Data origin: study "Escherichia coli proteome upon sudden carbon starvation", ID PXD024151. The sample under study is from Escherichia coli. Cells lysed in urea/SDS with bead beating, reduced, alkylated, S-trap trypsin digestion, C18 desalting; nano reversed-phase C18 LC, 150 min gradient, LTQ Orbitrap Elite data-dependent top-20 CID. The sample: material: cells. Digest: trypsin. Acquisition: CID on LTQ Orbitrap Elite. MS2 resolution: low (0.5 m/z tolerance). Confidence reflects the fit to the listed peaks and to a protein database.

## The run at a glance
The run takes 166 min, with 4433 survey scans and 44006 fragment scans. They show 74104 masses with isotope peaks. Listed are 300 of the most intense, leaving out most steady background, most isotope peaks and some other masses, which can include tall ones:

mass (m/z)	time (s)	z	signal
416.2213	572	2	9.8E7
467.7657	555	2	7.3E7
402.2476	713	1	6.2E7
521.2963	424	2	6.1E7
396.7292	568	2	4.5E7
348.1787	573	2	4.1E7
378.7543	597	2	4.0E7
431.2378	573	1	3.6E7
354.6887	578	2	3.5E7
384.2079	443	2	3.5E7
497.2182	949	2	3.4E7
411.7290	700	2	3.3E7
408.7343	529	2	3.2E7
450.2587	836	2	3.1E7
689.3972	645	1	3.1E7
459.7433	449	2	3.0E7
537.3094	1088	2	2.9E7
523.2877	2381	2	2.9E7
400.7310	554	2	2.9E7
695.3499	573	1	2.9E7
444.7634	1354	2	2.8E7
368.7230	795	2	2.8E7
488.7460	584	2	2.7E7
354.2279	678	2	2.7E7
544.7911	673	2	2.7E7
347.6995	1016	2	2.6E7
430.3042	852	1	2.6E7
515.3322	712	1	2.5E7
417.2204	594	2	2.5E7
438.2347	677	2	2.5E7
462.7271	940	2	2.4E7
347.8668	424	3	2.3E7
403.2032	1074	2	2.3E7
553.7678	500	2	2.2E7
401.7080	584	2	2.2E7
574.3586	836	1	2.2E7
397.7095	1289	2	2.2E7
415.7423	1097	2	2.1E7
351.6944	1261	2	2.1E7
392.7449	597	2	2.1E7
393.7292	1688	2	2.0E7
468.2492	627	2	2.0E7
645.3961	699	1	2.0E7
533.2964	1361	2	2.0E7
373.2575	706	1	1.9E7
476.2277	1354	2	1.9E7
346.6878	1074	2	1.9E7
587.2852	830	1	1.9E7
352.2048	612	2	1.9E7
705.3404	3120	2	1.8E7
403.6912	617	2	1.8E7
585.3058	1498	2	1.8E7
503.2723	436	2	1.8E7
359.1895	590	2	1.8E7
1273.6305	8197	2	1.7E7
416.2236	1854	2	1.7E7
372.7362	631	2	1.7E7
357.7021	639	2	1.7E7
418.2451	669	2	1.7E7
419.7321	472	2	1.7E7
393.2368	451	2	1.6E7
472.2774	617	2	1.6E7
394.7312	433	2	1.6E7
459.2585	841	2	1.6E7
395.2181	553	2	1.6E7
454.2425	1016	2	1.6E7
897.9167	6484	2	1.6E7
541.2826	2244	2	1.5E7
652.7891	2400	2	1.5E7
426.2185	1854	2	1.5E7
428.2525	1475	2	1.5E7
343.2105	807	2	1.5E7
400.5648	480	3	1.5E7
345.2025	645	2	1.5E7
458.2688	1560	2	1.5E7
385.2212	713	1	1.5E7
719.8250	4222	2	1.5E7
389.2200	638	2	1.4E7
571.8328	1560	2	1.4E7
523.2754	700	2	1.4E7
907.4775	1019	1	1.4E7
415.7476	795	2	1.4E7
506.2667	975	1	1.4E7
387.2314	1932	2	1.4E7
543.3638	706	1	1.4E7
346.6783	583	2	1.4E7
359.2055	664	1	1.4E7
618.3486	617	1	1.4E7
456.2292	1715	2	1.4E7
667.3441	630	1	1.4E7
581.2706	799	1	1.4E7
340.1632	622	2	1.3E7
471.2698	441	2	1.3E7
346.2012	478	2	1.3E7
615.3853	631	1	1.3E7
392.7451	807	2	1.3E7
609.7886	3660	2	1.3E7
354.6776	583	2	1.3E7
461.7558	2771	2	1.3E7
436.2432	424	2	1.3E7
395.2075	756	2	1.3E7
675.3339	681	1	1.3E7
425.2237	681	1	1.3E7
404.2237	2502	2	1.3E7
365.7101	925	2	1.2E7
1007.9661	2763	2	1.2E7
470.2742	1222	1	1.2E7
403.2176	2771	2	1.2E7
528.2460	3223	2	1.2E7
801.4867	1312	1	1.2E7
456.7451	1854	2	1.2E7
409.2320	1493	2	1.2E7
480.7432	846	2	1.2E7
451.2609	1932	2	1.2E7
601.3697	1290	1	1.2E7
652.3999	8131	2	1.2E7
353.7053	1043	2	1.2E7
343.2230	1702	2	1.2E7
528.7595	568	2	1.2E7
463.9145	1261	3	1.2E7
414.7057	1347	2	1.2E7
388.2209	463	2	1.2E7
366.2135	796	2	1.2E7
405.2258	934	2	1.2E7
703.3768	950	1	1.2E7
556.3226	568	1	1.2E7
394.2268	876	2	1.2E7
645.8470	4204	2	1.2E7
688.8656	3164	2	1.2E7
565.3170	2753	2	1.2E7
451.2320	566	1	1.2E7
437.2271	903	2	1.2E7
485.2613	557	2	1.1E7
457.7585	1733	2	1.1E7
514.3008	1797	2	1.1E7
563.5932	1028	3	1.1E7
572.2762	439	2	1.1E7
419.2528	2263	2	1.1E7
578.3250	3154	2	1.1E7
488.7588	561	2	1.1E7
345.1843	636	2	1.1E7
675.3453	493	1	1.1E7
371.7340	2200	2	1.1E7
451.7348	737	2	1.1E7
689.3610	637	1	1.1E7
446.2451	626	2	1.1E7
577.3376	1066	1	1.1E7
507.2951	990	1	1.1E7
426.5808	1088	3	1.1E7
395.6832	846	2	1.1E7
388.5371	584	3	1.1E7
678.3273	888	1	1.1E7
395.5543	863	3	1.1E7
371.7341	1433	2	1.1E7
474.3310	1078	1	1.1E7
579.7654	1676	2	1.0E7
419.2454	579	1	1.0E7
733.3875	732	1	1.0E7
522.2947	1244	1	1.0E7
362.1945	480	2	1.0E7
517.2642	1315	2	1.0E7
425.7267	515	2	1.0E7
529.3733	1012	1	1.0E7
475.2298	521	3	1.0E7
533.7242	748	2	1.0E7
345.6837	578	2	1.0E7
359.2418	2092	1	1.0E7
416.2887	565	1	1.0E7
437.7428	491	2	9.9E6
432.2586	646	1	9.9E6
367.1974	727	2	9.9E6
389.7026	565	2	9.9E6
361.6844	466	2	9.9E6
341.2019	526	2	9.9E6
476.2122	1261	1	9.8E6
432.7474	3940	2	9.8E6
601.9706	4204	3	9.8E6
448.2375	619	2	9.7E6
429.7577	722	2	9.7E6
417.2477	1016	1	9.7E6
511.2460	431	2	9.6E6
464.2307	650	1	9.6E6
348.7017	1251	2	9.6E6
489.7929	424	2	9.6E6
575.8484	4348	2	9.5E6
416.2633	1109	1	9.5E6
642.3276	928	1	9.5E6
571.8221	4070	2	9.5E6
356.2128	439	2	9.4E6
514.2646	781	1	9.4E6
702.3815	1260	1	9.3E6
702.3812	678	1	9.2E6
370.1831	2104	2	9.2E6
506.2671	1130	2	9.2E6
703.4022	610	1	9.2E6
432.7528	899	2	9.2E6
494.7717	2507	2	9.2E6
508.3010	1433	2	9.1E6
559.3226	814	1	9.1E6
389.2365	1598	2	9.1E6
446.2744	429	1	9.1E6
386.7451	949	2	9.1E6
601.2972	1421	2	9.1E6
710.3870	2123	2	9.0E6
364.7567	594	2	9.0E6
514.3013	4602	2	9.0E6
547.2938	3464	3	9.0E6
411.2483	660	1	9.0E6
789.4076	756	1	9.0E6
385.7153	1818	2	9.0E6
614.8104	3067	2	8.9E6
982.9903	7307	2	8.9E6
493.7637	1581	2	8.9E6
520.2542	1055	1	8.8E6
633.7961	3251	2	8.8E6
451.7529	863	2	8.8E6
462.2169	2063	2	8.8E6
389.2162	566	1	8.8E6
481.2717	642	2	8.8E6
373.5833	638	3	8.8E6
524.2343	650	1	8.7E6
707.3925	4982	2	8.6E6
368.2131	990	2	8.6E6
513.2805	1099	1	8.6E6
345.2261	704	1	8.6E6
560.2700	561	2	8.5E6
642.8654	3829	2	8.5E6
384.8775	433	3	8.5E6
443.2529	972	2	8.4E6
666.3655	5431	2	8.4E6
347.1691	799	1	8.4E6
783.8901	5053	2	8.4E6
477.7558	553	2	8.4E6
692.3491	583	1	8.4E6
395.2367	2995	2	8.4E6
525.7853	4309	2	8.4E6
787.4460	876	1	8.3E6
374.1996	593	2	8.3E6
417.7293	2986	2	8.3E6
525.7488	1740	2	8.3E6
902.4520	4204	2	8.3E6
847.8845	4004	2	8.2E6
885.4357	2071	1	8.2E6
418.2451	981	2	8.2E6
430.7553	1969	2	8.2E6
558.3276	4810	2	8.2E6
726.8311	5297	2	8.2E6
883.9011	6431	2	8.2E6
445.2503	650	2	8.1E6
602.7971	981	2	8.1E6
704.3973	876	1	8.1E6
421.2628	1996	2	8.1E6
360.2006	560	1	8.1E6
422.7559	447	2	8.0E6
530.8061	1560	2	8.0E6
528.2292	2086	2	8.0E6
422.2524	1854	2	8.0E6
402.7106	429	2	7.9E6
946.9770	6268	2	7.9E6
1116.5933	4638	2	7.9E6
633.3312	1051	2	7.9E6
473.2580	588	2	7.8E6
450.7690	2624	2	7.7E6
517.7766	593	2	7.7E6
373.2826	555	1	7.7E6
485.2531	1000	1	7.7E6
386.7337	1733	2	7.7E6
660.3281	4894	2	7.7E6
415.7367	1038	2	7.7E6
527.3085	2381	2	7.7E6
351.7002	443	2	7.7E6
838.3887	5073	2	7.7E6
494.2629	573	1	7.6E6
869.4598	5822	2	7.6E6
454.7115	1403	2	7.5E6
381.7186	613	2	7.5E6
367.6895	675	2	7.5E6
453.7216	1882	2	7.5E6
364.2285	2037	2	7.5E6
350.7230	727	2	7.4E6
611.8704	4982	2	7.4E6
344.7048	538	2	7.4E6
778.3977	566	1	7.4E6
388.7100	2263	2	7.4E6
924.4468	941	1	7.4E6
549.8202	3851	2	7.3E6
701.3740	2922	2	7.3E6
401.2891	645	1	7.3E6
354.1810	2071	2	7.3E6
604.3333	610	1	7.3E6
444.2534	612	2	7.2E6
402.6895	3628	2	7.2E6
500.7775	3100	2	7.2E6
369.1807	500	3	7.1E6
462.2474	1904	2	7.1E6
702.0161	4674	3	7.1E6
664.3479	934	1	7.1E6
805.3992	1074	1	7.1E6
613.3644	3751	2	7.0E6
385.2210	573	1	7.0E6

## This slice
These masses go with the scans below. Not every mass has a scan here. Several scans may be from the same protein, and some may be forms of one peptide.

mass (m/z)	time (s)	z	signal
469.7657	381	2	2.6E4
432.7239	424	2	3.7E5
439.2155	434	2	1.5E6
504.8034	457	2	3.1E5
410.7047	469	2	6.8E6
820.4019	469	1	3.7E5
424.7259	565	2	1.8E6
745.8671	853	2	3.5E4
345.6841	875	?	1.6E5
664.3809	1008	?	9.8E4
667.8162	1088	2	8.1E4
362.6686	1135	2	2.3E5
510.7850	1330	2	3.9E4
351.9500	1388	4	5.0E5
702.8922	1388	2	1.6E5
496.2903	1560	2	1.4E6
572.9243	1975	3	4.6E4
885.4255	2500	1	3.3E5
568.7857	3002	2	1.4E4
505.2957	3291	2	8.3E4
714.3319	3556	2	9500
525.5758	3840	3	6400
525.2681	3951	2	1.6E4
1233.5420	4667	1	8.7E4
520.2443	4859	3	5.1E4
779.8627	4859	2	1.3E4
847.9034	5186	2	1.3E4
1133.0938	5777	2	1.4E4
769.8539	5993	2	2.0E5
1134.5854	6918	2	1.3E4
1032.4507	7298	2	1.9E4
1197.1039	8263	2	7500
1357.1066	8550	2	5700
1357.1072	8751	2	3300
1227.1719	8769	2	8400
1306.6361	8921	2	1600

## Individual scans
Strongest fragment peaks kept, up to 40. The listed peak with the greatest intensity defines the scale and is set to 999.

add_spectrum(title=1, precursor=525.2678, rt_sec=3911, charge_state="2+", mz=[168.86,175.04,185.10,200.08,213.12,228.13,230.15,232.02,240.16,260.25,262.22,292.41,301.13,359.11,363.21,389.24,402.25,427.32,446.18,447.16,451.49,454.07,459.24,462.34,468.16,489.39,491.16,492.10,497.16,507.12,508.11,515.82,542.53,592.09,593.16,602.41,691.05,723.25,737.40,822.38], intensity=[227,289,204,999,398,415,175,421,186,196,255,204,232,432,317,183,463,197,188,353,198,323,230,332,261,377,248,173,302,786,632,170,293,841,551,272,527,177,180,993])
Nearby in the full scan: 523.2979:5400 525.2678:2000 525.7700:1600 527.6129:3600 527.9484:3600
Peak identities: 175.04 y1 +R, 232.02 y2 +G, 363.21 y3 +M, 491.16 y4 +Q, 592.09 y5 +T, 691.05 y6 +V, 822.38 y7 +M, 468.16 y8 2+ +L, 228.13 b2 +NL, 359.11 b3 +M, 200.08 a2
Ranked matches:
1. NLMVTQMGR (prob. 0.99)
From: Glutathione-regulated potassium-efflux system protein KefC (kefC, Q8XA20)

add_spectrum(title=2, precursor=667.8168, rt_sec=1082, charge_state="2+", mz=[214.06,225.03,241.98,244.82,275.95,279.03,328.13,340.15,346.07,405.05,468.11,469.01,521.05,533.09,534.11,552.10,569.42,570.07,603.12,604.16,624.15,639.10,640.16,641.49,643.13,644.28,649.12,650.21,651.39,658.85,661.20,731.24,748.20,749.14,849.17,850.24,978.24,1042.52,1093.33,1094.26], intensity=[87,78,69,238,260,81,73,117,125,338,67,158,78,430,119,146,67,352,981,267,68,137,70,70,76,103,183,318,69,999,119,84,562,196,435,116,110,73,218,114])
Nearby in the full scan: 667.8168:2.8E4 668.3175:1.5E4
Peak identities: 275.95 y2 +TR, 405.05 y3 +E, 533.09 y4 +Q, 661.20 y5 +Q, 748.20 y6 +S, 849.17 y7 +T, 978.24 y8 +E, 1093.33 y9 +D, 241.98 b2 +QL, 643.13 y5-H2O, 731.24 y6-NH3, 225.03 b2-NH3, 340.15 b3-NH3, 468.11 b4-H2O, 469.01 b4-NH3, 570.07 b5-NH3, 214.06 a2, 658.85 p-H2O 2+, 534.11 y4 isotope, 749.14 y6 isotope, 850.24 y7 isotope, 1094.26 y9 isotope
Ranked matches:
1. QLDETSQQETR (prob. 0.99)
From: Alpha-ketoglutarate permease (kgtP, P0AEX3)

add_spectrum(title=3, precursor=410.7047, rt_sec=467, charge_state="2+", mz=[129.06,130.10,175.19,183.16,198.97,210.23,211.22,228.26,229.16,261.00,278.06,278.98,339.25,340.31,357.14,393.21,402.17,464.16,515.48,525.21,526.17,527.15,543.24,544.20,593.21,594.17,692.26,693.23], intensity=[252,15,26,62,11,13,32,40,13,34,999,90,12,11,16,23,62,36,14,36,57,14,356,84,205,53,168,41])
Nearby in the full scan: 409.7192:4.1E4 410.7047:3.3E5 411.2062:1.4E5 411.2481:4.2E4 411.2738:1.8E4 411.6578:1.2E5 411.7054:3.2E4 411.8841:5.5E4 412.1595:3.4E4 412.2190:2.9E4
Peak identities: 175.19 y1 +R, 278.06 y2 +C, 393.21 y3 +D, 464.16 y4 +A, 593.21 y5 +E, 692.26 y6 +V, 228.26 b2 +KV, 357.14 b3 +E, 543.24 b5 +AD, 261.00 y2-NH3, 211.22 b2-NH3, 525.21 b5-H2O, 526.17 b5-NH3, 527.15 b5-NH3 isotope, 544.20 b5 isotope, 594.17 y5 isotope, 693.23 y6 isotope
Ranked matches:
1. KVEADCR (prob. 0.99)
From: Large ribosomal subunit protein uL2 (rplB, P60424)

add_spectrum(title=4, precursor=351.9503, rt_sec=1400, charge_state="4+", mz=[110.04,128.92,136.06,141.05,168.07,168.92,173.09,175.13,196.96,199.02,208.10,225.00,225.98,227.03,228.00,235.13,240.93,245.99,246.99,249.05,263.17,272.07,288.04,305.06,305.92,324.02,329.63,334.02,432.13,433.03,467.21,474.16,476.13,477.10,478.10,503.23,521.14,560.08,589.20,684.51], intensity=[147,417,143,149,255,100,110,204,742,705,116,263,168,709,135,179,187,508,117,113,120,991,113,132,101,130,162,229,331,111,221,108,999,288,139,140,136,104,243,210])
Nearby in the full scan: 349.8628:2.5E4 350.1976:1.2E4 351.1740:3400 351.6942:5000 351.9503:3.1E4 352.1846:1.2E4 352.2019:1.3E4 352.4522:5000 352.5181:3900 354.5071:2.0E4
Peak identities: 175.13 y1 +R, 245.99 y2 +A, 432.13 y4 +GE, 225.00 b2 +[-17.0265]-QL, 467.21 b4 +NK, 196.96 a2, 110.04 imm H, 433.03 y4 isotope
Ranked matches:
1. [-17.0265]-QLNKLQHKGEAR (prob. 0.99)
From: Ribosome-associated factor Y (yfiA, P0AD51)

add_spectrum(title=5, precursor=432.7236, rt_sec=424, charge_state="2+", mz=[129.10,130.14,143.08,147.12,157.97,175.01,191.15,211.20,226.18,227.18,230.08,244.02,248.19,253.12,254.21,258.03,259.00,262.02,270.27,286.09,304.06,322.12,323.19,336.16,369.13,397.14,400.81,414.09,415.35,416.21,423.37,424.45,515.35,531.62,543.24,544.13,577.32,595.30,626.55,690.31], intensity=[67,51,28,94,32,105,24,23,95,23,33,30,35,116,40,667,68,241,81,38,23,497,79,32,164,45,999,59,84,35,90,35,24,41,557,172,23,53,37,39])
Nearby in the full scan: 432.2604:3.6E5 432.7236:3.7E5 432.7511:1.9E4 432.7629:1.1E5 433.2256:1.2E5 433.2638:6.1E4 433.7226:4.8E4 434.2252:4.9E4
Peak identities: 175.01 y1 +R, 322.12 y2 +M[+15.9949], 595.30 y5 +SGE, 270.27 b2 +LR, 414.09 b4 +SG, 543.24 b5 +E, 690.31 b6 +M[+15.9949], 157.97 y1-NH3, 304.06 y2-H2O, 577.32 y5-H2O, 253.12 b2-NH3, 397.14 b4-NH3, 544.13 b5 isotope
Ranked matches:
1. LRSGEM[+15.9949]R (prob. 0.98)
From: Large ribosomal subunit protein uL2 (rplB, P60424)

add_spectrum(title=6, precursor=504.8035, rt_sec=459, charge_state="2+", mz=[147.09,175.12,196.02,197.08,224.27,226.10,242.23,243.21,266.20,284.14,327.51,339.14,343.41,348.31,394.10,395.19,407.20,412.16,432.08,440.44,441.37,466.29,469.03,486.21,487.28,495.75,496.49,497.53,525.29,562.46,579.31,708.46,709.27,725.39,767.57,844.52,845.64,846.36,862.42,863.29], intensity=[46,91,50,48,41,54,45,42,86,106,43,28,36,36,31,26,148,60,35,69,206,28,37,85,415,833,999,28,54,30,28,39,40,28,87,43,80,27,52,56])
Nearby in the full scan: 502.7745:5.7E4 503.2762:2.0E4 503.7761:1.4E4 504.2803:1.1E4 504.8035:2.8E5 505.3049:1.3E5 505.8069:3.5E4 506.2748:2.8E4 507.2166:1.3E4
Peak identities: 147.09 y1 +K, 284.14 y2 +H, 412.16 y3 +Q, 525.29 y4 +L, 767.57 y6 +NK, 242.23 b2 +QL, 725.39 b6, 862.42 b7 +H, 266.20 y2-H2O, 394.10 y3-H2O, 224.27 b2-H2O, 339.14 b3-NH3, 466.29 b4-H2O, 579.31 b5-H2O, 708.46 b6-NH3, 844.52 b7-H2O, 495.75 p-H2O 2+
Ranked matches:
1. QLNKLQHK (prob. 0.99)
From: Ribosome-associated factor Y (yfiA, P0AD51)

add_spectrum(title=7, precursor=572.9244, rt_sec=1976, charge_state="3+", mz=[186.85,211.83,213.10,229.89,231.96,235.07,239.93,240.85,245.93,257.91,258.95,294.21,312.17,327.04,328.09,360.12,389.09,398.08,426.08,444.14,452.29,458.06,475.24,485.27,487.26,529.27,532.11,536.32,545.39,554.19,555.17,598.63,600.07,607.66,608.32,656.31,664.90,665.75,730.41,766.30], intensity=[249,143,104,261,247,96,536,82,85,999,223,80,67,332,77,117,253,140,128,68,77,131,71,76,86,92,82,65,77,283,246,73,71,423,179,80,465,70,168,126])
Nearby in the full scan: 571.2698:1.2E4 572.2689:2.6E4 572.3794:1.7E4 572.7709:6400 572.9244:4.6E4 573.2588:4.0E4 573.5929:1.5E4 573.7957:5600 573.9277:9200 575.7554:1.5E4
Peak identities: 231.96 y2 +GR, 532.11 y6, 766.30 y8 +PH, 452.29 y9 2+ +H, 607.66 y12 2+ +PVD, 664.90 y13 2+ +N, 730.41 y14 2+ +M, 487.26 y14 3+, 186.85 b2 +[+27.9949]-GT, 257.91 b3 +A, 389.09 b4 +M, 600.07 b6 +NP, 458.06 y5-NH3, 598.63 y12-H2O 2+, 239.93 b3-H2O, 229.89 a3
Ranked matches:
1. [+27.9949]-GTAMNPVDHPHGGGEGR (prob. 0.85)
2. anything else (prob. 0.15)
From: Large ribosomal subunit protein uL2 (rplB, P60424)

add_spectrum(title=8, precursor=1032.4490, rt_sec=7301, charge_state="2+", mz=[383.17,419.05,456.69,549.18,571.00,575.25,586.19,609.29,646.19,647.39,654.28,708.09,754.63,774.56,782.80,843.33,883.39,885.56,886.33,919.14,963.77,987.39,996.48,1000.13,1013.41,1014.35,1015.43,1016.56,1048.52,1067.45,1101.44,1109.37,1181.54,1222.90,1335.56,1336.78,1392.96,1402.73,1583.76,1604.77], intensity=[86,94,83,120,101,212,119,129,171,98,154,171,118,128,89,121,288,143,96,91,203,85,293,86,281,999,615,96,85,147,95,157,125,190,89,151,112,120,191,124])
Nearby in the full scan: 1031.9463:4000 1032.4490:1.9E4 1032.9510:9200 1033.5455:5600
Peak identities: 419.05 y3 +EDR, 575.25 y5 +GV, 646.19 y6 +A, 1335.56 y11, 383.17 b4, 1101.44 b9
Ranked matches:
1. NNPGVSC[+57.0215]WWMADAGVEDR (prob. 0.90)
From: PanD regulatory factor (panZ, P37613)

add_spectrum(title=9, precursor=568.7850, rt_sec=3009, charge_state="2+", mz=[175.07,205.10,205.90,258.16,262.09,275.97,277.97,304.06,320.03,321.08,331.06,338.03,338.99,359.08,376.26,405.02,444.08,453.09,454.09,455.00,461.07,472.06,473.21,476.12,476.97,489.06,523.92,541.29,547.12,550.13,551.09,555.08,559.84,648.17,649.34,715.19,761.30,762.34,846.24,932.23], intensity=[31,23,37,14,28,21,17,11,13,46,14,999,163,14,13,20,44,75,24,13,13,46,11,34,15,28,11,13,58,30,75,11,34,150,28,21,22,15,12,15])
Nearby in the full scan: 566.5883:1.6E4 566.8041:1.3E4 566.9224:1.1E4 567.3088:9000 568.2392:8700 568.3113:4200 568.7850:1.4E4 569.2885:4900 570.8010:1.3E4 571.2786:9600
Peak identities: 275.97 y2 +EK, 405.02 y3 +E, 476.12 y4 +A, 547.12 y5 +A, 648.17 y6 +T, 761.30 y7 +L, 205.10 b2 +FG, 262.09 b3 +G, 489.06 b5 +NL, 472.06 b5-NH3, 715.19 b8-NH3, 559.84 p-H2O 2+, 473.21 b5-NH3 isotope, 476.97 y4 isotope, 649.34 y6 isotope
Ranked matches:
1. FGGNLTAAEEK (prob. 0.99)
From: Uncharacterized protein YdjY (ydjY, P76220)

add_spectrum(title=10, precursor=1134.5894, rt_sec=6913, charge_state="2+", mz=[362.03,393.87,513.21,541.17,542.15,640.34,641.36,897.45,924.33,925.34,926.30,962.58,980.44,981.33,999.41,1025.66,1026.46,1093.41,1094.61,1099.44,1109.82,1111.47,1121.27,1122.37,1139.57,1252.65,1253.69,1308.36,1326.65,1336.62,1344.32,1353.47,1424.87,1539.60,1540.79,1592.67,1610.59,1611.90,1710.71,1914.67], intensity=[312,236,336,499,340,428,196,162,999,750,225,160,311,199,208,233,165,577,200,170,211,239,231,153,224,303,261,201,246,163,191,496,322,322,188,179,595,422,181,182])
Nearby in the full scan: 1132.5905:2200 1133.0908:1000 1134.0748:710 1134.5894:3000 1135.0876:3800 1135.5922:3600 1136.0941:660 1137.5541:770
Peak identities: 362.03 y4, 924.33 y10, 1025.66 y11 +T, 513.21 y11 2+, 1139.57 y12 +N, 1252.65 y13 +I, 1353.47 y14 +T, 1424.87 y15 +A, 1539.60 y16 +D, 1610.59 y17 +A, 1344.32 b13, 1336.62 y14-NH3, 1592.67 y17-H2O, 393.87 b4-H2O, 541.17 b5-H2O, 640.34 b6-H2O, 897.45 b9-H2O, 999.41 b10-NH3, 1111.47 b11-H2O, 1326.65 b13-H2O, 641.36 b6-H2O isotope, 925.34 y10 isotope, 1253.69 y13 isotope, 1540.79 y16 isotope
Ranked matches:
1. EPQGFVADATINTPN[-17.0265]GVLVASGK (prob. 0.35)
2. anything else (prob. 0.65)
From: Ribosome-associated factor Y (yfiA, P0AD51), if the peptide is right

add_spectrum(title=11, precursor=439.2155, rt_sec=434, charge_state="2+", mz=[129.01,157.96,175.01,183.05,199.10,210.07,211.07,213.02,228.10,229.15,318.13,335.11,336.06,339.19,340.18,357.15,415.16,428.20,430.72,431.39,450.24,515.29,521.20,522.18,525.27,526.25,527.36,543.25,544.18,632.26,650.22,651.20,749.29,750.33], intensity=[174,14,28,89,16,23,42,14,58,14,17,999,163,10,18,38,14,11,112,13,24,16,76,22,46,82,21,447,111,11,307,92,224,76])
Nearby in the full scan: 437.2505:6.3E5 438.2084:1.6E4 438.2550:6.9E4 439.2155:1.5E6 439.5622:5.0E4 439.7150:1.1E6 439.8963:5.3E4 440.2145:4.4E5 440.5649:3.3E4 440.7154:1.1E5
Relative to scan 3, the neutral mass is about 57.02 Da heavier. Shared peaks include scan 3's b2, b3, b5 and y1. Shifted by that mass: that scan's y2 to 335.11, y3 to 450.24, y4 to 521.20, y5 to 650.22, y6 to 749.29.
Peak identities: 175.01 y1 +R, 335.11 y2 +C[+57.0215], 450.24 y3 +D, 521.20 y4 +A, 650.22 y5 +E, 749.29 y6 +V, 228.10 b2 +KV, 357.15 b3 +E, 428.20 b4 +A, 543.25 b5 +D, 632.26 y5-H2O, 210.07 b2-H2O, 211.07 b2-NH3, 339.19 b3-H2O, 340.18 b3-NH3, 525.27 b5-H2O, 526.25 b5-NH3, 522.18 y4 isotope, 527.36 b5-NH3 isotope, 544.18 b5 isotope, 651.20 y5 isotope, 750.33 y6 isotope
Ranked matches:
1. KVEADC[+57.0215]R (prob. 0.99)
From: Large ribosomal subunit protein uL2 (rplB, P60424)

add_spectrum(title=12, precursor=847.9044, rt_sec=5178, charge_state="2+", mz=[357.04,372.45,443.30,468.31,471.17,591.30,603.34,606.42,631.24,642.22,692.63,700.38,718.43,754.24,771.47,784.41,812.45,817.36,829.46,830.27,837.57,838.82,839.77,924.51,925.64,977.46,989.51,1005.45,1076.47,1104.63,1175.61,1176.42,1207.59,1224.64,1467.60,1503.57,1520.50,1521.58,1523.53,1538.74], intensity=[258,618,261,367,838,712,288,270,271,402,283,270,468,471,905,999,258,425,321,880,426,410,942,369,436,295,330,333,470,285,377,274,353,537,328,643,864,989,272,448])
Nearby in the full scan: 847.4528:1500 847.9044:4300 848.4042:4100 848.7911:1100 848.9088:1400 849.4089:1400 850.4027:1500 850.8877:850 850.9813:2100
Peak identities: 591.30 y5, 837.57 y7 +FV, 924.51 y8 +S, 1224.64 y11 +NGE, 1467.60 y13 +NE, 1538.74 y14 +A, 471.17 b4, 642.22 b6 +NG, 771.47 b7 +E, 1005.45 b9 +SF, 1104.63 b10 +V, 1175.61 b11 +A, 443.30 a4, 977.46 a9, 1176.42 b11 isotope
Ranked matches:
1. RANENGESFVAMVDR (prob. 0.99)
From: Cysteine--tRNA ligase (cysS, P21888)

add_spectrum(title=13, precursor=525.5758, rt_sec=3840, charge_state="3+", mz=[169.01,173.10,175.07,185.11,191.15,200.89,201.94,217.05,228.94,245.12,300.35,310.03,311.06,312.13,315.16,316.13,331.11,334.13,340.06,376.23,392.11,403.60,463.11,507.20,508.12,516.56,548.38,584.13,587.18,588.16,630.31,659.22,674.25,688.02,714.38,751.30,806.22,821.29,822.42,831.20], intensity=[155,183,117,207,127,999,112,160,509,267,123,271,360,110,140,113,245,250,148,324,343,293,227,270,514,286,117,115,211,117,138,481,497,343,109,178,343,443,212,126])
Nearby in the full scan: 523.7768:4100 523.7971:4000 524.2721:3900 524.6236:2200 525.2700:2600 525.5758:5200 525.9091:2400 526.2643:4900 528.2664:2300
Peak identities: 175.07 y1 +R, 714.38 y6, 630.31 y12 2+, 688.02 y13 2+ +D, 200.89 b2 +AE, 463.11 b4 +DM[+15.9949], 587.18 b6-H2O, 173.10 a2
Ranked matches:
1. AEDM[+15.9949]AAANAMASHLR (prob. 0.90)
From: Cysteine--tRNA ligase (cysS, P21888)

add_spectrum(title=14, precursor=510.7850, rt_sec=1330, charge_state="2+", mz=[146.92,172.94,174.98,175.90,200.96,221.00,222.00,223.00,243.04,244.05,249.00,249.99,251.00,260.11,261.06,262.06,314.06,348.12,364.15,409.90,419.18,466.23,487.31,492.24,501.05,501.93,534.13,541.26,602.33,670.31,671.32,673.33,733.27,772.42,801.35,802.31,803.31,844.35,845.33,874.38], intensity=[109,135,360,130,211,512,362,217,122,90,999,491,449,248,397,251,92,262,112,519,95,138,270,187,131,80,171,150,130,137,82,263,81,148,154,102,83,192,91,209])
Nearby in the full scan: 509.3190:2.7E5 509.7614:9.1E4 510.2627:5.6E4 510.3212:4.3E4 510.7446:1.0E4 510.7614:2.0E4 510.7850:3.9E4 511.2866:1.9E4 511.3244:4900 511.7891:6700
Peak identities: 146.92 y1 +K, 487.31 y4 +RLA, 602.33 y5 +D, 673.33 y6 +A, 772.42 y7 +V, 249.00 b2 +[-17.0265]-QH, 348.12 b3 +V, 419.18 b4 +A, 534.13 b5 +D, 874.38 b8 +RLA, 221.00 a2
Ranked matches:
1. [-17.0265]-QHVADRLAK (prob. 0.99)
From: Ribosome-associated factor Y (yfiA, P0AD51)

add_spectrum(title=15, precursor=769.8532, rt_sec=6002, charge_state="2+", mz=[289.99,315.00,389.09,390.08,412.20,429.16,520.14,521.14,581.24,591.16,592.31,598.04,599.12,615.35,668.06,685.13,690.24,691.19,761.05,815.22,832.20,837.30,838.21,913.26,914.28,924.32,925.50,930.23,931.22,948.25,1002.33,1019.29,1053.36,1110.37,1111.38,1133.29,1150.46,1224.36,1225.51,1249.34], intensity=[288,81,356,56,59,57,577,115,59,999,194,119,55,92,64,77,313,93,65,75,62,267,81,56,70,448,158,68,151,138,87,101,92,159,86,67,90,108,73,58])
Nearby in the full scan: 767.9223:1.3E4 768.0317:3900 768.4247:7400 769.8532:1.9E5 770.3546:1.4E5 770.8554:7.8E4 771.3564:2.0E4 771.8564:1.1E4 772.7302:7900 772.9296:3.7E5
Compared with scan 12, the neutral mass is about 156.10 Da lighter. The peaks in common include that scan's y5, y7, y8 and y11. Moved by the same mass: scan 12's b4 to 315.00 (b3 here), b10 to 948.25 (b9 here), b11 to 1019.29 (b10 here).
Peak identities: 289.99 y2 +DR, 389.09 y3 +V, 520.14 y4 +M, 591.16 y5 +A, 690.24 y6 +V, 837.30 y7 +F, 924.32 y8 +S, 1053.36 y9 +E, 1110.37 y10 +G, 1224.36 y11 +N, 315.00 b3 +ANE, 429.16 b4 +N, 948.25 b9, 1019.29 b10 +A, 1150.46 b11 +M, 1249.34 b12 +V, 412.20 b4-NH3, 598.04 b6-NH3, 685.13 b7-NH3, 832.20 b8-NH3, 930.23 b9-H2O, 931.22 b9-NH3, 1002.33 b10-NH3, 1133.29 b11-NH3, 390.08 y3 isotope, 521.14 y4 isotope, 592.31 y5 isotope, 599.12 b6-NH3 isotope, 691.19 y6 isotope, 838.21 y7 isotope, 925.50 y8 isotope, 1111.38 y10 isotope, 1225.51 y11 isotope
Ranked matches:
1. ANENGESFVAMVDR (prob. 0.99)
From: Cysteine--tRNA ligase (cysS, P21888)

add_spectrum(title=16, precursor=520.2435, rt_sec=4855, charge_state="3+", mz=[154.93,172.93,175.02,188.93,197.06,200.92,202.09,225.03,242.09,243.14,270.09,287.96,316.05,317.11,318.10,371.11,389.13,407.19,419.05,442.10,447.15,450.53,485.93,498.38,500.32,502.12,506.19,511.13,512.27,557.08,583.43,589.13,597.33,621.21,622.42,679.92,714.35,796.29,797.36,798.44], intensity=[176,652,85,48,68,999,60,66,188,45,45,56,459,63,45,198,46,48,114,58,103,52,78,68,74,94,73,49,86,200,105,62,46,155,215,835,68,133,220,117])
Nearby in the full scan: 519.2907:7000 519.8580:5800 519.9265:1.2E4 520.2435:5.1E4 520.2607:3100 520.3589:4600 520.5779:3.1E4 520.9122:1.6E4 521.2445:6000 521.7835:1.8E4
Against scan 13, the neutral mass is about 16.00 Da lighter. Recurring here: scan 13's b2, y1 and y6. Moved by the same mass, divided by the ion's charge: that scan's b4 to 447.15, y12 2+ to 622.42, y13 2+ to 679.92.
Peak identities: 175.02 y1 +R, 512.27 y4 +SHL, 583.43 y5 +A, 714.35 y6 +M, 485.93 y9 2+ +ANA, 557.08 y11 2+ +AA, 622.42 y12 2+ +M, 679.92 y13 2+ +D, 200.92 b2 +AE, 316.05 b3 +D, 447.15 b4 +M, 589.13 b6 +AA, 270.09 y2-H2O, 407.19 y3-H2O, 172.93 a2
Ranked matches:
1. AEDMAAANAMASHLR (prob. 0.99)
From: Cysteine--tRNA ligase (cysS, P21888)

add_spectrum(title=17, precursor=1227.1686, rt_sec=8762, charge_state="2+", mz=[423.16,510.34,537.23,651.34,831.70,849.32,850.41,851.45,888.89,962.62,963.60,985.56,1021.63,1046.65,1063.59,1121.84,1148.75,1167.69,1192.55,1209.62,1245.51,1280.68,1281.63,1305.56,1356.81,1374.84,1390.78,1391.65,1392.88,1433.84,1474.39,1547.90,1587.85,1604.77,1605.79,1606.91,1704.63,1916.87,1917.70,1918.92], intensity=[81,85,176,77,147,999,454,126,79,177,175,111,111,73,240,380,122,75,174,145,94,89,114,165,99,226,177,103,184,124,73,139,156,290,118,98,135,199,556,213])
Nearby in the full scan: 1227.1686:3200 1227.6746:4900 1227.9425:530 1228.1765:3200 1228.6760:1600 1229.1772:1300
Peak identities: 651.34 y5, 849.32 y7 +PT, 962.62 y8 +L, 1063.59 y9 +T, 1192.55 y10 +E, 1305.56 y11 +L, 1433.84 y12 +Q, 1704.63 y15 +GTL, 1916.87 y17 +PD, 423.16 b4, 537.23 b5 +N, 1148.75 b11, 1390.78 b13 +LE, 1604.77 b15 +TL, 1046.65 y9-NH3, 1587.85 b15-NH3, 850.41 y7 isotope, 1391.65 b13 isotope, 1605.79 b15 isotope
Ranked matches:
1. VIPLNPDGTLQLETLPTLFDEK (prob. 0.90)
From: Cysteine desulfurase (sufS, Q7ADI4)

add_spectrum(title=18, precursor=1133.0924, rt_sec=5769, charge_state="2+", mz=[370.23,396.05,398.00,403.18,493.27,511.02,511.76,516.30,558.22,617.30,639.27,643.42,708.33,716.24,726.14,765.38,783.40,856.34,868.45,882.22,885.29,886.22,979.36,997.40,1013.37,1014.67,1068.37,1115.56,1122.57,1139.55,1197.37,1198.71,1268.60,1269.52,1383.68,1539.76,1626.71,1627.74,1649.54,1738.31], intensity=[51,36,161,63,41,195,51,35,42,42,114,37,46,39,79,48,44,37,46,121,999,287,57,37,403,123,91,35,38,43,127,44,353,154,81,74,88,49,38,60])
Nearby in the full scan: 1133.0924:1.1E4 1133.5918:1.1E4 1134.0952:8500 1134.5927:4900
Peak identities: 403.18 y3 +PMR, 516.30 y4 +L, 617.30 y5 +T, 885.29 y8 +PGN, 1013.37 y9 +K, 1197.37 y11 +AI, 1268.60 y12 +A, 1383.68 y13 +D, 1539.76 y15 +GV, 1626.71 y16 +S, 398.00 b4, 511.02 b5 +I, 639.27 b6 +Q, 726.14 b7 +S, 783.40 b8 +G, 882.22 b9 +V, 997.40 b10 +D, 1068.37 b11 +A, 1139.55 b12 +A, 868.45 y8-NH3, 493.27 b5-H2O, 708.33 b7-H2O, 765.38 b8-H2O, 979.36 b10-H2O, 886.22 y8 isotope, 1269.52 y12 isotope, 1627.74 y16 isotope
Ranked matches:
1. [+26.0157]-AGDQIQSGVDAAIKPGNTLPMR (prob. 0.85)
2. anything else (prob. 0.15)
From: Large ribosomal subunit protein uL2 (rplB, P60424)

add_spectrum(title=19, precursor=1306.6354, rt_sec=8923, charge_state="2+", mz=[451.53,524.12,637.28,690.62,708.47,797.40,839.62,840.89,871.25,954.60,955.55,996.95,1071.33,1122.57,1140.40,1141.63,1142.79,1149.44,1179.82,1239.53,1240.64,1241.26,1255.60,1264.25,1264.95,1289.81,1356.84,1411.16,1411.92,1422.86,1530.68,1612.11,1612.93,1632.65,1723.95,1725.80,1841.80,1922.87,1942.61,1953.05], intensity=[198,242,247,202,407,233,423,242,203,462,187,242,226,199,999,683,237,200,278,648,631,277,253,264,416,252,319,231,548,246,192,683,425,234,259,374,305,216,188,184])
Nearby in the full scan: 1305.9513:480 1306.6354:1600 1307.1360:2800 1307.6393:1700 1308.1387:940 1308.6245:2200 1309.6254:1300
Peak identities: 451.53 y3 +LYR, 637.28 y4 +W, 708.47 y5 +A, 839.62 y6 +M, 954.60 y7 +D, 1140.40 y8 +W, 1239.53 y9 +V, 1953.05 y16, 1149.44 y20 2+, 1122.57 y8-H2O, 1071.33 b11-H2O, 955.55 y7 isotope, 1240.64 y9 isotope
Ranked matches:
1. TTLAGDTLDNSNGIVWDMAWLYR (prob. 0.90)
From: MltA-interacting protein (mipA, P0A908)

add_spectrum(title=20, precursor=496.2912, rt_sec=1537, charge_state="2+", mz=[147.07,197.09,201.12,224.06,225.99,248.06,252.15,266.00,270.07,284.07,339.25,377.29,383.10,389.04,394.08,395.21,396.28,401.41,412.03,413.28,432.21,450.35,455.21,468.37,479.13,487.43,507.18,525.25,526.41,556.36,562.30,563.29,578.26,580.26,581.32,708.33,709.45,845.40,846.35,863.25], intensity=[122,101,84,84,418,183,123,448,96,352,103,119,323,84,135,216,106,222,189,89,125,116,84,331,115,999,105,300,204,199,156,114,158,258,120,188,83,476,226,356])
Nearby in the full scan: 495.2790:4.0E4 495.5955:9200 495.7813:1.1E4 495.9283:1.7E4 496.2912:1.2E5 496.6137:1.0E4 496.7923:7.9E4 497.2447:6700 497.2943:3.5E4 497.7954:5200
Compared with scan 6, this peptide measures about 17.02 Da lighter. Shared peaks include that scan's y1, y2, y3 and y4. Shifted by that mass: that scan's b6 to 708.33, b7 to 845.40.
Peak identities: 147.07 y1 +K, 284.07 y2 +H, 412.03 y3 +Q, 525.25 y4 +L, 580.26 b5, 708.33 b6 +Q, 845.40 b7 +H, 266.00 y2-H2O, 394.08 y3-H2O, 395.21 y3-NH3, 562.30 b5-H2O, 197.09 a2, 487.43 p-H2O 2+, 581.32 b5 isotope, 709.45 b6 isotope, 846.35 b7 isotope
Ranked matches:
1. [-17.0265]-QLNKLQHK (prob. 0.99)
From: Ribosome-associated factor Y (yfiA, P0AD51)

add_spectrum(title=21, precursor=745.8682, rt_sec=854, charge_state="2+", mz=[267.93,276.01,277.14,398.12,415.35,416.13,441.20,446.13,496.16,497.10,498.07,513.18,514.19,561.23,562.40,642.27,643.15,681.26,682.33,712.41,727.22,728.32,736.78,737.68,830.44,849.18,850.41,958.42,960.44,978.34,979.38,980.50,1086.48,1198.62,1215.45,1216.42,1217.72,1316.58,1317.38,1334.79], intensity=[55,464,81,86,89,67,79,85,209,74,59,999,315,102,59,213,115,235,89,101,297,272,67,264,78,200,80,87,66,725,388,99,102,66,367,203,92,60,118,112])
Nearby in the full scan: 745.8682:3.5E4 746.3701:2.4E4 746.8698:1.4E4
Compared with scan 2, this peptide measures about 156.10 Da heavier. Shared peaks include scan 2's y2, y7 and y8. Moved by the same mass: that scan's b2 to 398.12 (b3 here).
Peak identities: 276.01 y2 +TR, 849.18 y7, 978.34 y8 +E, 398.12 b3 +RQL, 513.18 b4 +D, 642.27 b5 +E, 830.44 b7 +TS, 958.42 b8 +Q, 1086.48 b9 +Q, 1215.45 b10 +E, 960.44 y8-H2O, 267.93 b2-NH3, 496.16 b4-NH3, 1198.62 b10-NH3, 736.78 p-H2O 2+, 497.10 b4-NH3 isotope, 514.19 b4 isotope, 643.15 b5 isotope, 979.38 y8 isotope, 1216.42 b10 isotope
Ranked matches:
1. RQLDETSQQETR (prob. 0.99)
From: Alpha-ketoglutarate permease (kgtP, P0AEX3)

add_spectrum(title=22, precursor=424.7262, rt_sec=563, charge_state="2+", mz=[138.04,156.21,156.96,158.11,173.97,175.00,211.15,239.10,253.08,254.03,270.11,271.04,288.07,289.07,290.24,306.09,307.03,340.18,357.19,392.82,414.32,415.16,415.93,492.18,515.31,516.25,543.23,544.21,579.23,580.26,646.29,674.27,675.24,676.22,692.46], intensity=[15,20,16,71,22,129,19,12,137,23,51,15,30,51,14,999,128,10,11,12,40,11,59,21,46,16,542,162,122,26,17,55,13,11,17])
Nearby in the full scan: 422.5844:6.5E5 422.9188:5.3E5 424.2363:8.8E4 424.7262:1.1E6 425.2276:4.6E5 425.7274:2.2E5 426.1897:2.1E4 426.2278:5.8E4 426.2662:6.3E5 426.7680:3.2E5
Relative to scan 5, this peptide measures about 15.99 Da lighter. The peaks in common include that scan's b2, b4, b5 and y1. Shifted by that mass: scan 5's b6 to 674.27, y2 to 306.09, y5 to 579.23.
Peak identities: 175.00 y1 +R, 306.09 y2 +M, 492.18 y4 +GE, 579.23 y5 +S, 270.11 b2 +LR, 414.32 b4 +SG, 543.23 b5 +E, 674.27 b6 +M, 158.11 y1-NH3, 288.07 y2-H2O, 289.07 y2-NH3, 253.08 b2-NH3, 515.31 a5, 415.16 b4 isotope, 544.21 b5 isotope, 580.26 y5 isotope, 675.24 b6 isotope
Ranked matches:
1. LRSGEMR (prob. 0.99)
From: Large ribosomal subunit protein uL2 (rplB, P60424)

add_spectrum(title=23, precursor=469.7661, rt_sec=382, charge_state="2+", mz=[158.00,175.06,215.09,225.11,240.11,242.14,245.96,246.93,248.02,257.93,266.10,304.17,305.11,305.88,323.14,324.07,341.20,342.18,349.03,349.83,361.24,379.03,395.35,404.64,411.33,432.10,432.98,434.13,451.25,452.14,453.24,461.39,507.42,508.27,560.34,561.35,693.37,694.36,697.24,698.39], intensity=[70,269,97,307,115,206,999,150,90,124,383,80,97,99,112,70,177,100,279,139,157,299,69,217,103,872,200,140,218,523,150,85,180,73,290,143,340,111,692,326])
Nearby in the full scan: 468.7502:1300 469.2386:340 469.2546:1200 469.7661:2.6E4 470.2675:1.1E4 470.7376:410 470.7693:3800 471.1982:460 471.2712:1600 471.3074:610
Relative to scan 4, the neutral mass is about 466.25 Da lighter. Recurring here: scan 4's y1, y2 and y4.
Peak identities: 175.06 y1 +R, 245.96 y2 +A, 432.10 y4 +GE, 560.34 y5 +K, 697.24 y6 +H, 242.14 b2 +LQ, 379.03 b3 +H, 507.42 b4 +K, 693.37 b6 +GE, 158.00 y1-NH3, 225.11 b2-NH3, 361.24 b3-H2O, 432.98 y4 isotope, 508.27 b4 isotope, 561.35 y5 isotope, 694.36 b6 isotope, 698.39 y6 isotope
Ranked matches:
1. LQHKGEAR (prob. 0.99)
From: Ribosome-associated factor Y (yfiA, P0AD51)

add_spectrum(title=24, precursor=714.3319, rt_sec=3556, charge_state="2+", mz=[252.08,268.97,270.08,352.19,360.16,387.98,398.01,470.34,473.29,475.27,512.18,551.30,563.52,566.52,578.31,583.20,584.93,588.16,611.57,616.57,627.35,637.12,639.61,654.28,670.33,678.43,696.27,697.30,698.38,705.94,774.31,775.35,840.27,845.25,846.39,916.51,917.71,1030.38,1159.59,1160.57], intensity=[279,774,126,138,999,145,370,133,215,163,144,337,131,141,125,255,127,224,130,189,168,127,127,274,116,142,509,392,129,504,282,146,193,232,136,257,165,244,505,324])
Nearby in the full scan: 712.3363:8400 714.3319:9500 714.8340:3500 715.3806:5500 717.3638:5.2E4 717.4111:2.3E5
Peak identities: 360.16 y3 +GQR, 475.27 y4 +D, 588.16 y5 +L, 774.31 y6 +W, 387.98 y6 2+, 845.25 y7 +A, 916.51 y8 +A, 1030.38 y9 +N, 1159.59 y10 +E, 268.97 b2 +MH, 398.01 b3 +E, 512.18 b4 +N, 583.20 b5 +A, 654.28 b6 +A, 840.27 b7 +W, 627.35 b11 2+, 637.12 b6-NH3, 775.35 y6 isotope, 846.39 y7 isotope, 917.71 y8 isotope, 1160.57 y10 isotope
Ranked matches:
1. MHENAAWLDGQR (prob. 0.99)
From: Phosphoribosylglycinamide formyltransferase (purN, P08179)

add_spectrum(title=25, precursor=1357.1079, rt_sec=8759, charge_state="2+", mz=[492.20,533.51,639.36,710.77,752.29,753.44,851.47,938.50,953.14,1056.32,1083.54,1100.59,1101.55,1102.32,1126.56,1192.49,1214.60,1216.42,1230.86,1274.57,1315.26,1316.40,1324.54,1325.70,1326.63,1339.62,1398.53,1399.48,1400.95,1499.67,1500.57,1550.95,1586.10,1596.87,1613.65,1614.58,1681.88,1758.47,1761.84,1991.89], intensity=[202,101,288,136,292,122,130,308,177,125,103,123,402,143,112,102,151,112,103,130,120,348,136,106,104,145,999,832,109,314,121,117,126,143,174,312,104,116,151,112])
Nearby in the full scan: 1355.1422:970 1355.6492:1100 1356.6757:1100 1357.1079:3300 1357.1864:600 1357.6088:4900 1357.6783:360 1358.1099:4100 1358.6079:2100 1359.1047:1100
Peak identities: 492.20 y4, 639.36 y5 +F, 752.29 y6 +L, 851.47 y7 +V, 938.50 y8 +S, 1101.55 y9 +Y, 1398.53 y12 +PEA, 1499.67 y13 +T, 1613.65 y14 +N, 953.14 b8, 1100.59 b9 +F, 1214.60 b10 +N, 1083.54 y9-H2O, 1596.87 y14-NH3, 1274.57 y22-H2O 2+, 753.44 y6 isotope, 1399.48 y12 isotope, 1500.57 y13 isotope
Ranked matches:
1. FIEAM[+15.9949]DDDFNTPEAYSVLFDMAR (prob. 0.99)
From: Cysteine--tRNA ligase (cysS, P21888)

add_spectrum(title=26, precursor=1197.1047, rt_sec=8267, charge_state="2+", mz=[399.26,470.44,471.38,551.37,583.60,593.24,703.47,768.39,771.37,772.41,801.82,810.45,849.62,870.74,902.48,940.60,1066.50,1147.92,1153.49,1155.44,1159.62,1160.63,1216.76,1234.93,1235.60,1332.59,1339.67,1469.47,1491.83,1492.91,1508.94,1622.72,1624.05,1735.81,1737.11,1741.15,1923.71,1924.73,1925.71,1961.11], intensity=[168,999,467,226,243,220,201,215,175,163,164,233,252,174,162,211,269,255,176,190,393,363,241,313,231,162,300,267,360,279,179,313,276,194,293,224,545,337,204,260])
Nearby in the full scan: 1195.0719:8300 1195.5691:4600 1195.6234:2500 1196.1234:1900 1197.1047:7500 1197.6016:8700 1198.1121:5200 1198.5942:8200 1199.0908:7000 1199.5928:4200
Peak identities: 470.44 y4, 583.60 y5 +L, 870.74 y8 +TDA, 1147.92 y10 +NY, 1234.93 y11 +S, 1491.83 y13 +QE, 1622.72 y14 +M, 1735.81 y15 +L, 399.26 b4, 771.37 b7 +MQL, 902.48 b8 +M, 1159.62 b10 +QE, 1923.71 b17, 1216.76 y11-H2O, 1160.63 b10 isotope, 1492.91 y13 isotope, 1924.73 b17 isotope
Ranked matches:
1. AQQAMQLMQESNYTDALPLLK (prob. 0.90)
From: Chaperedoxin (cnoX, P77395)

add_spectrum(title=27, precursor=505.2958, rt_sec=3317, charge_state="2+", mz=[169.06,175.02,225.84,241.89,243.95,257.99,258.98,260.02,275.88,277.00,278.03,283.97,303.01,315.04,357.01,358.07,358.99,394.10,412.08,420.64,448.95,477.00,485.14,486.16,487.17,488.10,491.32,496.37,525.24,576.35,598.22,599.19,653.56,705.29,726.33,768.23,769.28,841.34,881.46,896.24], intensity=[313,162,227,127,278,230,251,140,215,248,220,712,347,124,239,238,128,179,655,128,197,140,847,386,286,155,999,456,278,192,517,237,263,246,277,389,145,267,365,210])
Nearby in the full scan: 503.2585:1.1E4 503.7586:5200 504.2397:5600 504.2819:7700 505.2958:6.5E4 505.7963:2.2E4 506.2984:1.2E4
Compared with scan 6, the neutral mass is about 0.98 Da heavier. Shared peaks include that scan's b2, y2, y3 and y4.
Peak identities: 283.97 y2 +HK, 412.08 y3 +Q, 525.24 y4 +L, 768.23 y6 +N[+0.9840]K, 881.46 y7 +L, 241.89 b2 +QL, 357.01 b3 +N[+0.9840], 485.14 b4 +K, 598.22 b5 +L, 726.33 b6 +Q, 394.10 y3-H2O, 496.37 p-H2O 2+, 599.19 b5 isotope, 769.28 y6 isotope
Ranked matches:
1. QLN[+0.9840]KLQHK (prob. 0.99)
From: Ribosome-associated factor Y (yfiA, P0AD51)

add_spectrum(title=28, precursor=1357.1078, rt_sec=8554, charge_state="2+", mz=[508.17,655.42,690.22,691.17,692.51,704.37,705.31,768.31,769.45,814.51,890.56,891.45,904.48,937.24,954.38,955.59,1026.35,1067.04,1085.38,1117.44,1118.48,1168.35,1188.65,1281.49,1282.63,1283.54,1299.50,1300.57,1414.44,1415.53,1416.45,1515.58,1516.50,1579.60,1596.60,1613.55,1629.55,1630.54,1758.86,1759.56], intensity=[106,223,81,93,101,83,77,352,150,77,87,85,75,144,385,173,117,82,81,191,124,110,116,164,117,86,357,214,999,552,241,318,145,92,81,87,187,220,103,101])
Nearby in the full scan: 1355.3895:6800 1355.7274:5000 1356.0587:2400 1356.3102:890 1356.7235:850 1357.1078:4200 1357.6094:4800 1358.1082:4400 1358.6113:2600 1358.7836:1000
Peak identities: 508.17 y4, 655.42 y5 +F, 768.31 y6 +L, 954.38 y8 +SV, 1117.44 y9 +Y, 1188.65 y10 +A, 1414.44 y12 +PE, 1515.58 y13 +T, 1629.55 y14 +N, 937.24 b8, 1299.50 b11 +FNT, 1596.60 b14 +PEA, 1759.56 b15 +Y, 1281.49 b11-H2O, 1579.60 b14-NH3, 769.45 y6 isotope, 1118.48 y9 isotope, 1282.63 b11-H2O isotope, 1300.57 b11 isotope, 1415.53 y12 isotope, 1516.50 y13 isotope, 1630.54 y14 isotope
Ranked matches:
1. FIEAMDDDFNTPEAYSVLFDM[+15.9949]AR (prob. 0.99)
From: Cysteine--tRNA ligase (cysS, P21888)

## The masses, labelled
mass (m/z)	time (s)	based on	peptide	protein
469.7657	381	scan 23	LQHKGEAR	yfiA
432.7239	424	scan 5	LRSGEM[+15.9949]R	rplB
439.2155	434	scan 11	KVEADC[+57.0215]R	rplB
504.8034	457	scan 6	QLNKLQHK	yfiA
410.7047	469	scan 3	KVEADCR	rplB
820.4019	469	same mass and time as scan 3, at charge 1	KVEADCR	rplB
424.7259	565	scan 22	LRSGEMR	rplB
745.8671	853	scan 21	RQLDETSQQETR	kgtP
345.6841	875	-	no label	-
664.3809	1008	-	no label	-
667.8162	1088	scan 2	QLDETSQQETR	kgtP
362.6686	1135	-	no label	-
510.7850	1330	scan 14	[-17.0265]-QHVADRLAK	yfiA
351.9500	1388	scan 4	[-17.0265]-QLNKLQHKGEAR	yfiA
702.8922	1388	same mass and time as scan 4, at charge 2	[-17.0265]-QLNKLQHKGEAR	yfiA
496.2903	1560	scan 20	[-17.0265]-QLNKLQHK	yfiA
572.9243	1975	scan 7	[+27.9949]-GTAMNPVDHPHGGGEGR	rplB
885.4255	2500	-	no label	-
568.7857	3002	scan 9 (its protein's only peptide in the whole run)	FGGNLTAAEEK	ydjY (rests on one peptide)
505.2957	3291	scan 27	QLN[+0.9840]KLQHK	yfiA
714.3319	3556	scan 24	MHENAAWLDGQR	purN
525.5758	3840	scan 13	AEDM[+15.9949]AAANAMASHLR	cysS
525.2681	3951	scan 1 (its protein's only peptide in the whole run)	NLMVTQMGR	kefC (rests on one peptide)
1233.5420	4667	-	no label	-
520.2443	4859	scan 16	AEDMAAANAMASHLR	cysS
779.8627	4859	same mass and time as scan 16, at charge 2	AEDMAAANAMASHLR	cysS
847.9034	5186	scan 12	RANENGESFVAMVDR	cysS
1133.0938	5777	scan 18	[+26.0157]-AGDQIQSGVDAAIKPGNTLPMR	rplB
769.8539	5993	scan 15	ANENGESFVAMVDR	cysS
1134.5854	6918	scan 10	EPQGFVADATINTPN[-17.0265]GVLVASGK (only a guess)	yfiA, if the peptide is right
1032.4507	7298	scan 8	NNPGVSC[+57.0215]WWMADAGVEDR	panZ
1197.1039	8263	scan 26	AQQAMQLMQESNYTDALPLLK	cnoX
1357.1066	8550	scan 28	FIEAMDDDFNTPEAYSVLFDM[+15.9949]AR	cysS
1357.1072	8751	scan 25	FIEAM[+15.9949]DDDFNTPEAYSVLFDMAR	cysS
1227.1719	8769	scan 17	VIPLNPDGTLQLETLPTLFDEK	sufS
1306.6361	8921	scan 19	TTLAGDTLDNSNGIVWDMAWLYR	mipA

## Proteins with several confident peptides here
- Scans 2 and 21: 2 peptides of Alpha-ketoglutarate permease (kgtP, P0AEX3). These scans cover residues 216-227 of its 432 residues.
- Scans 3, 5, 7, 11, 18 and 22: 4 peptides of Large ribosomal subunit protein uL2 (rplB, P60424). These scans cover residues 112-133, 176-189 and 222-238 of its 273 residues.
- Scans 4, 6, 14, 20, 23 and 27: 4 peptides of Ribosome-associated factor Y (yfiA, P0AD51). These scans cover residues 18-26 and 84-95 of its 113 residues. Scan 10 may belong here too.
- Scans 12, 13, 15, 16, 25 and 28: 4 peptides of Cysteine--tRNA ligase (cysS, P21888). These scans cover residues 77-91, 342-364 and 371-385 of its 461 residues.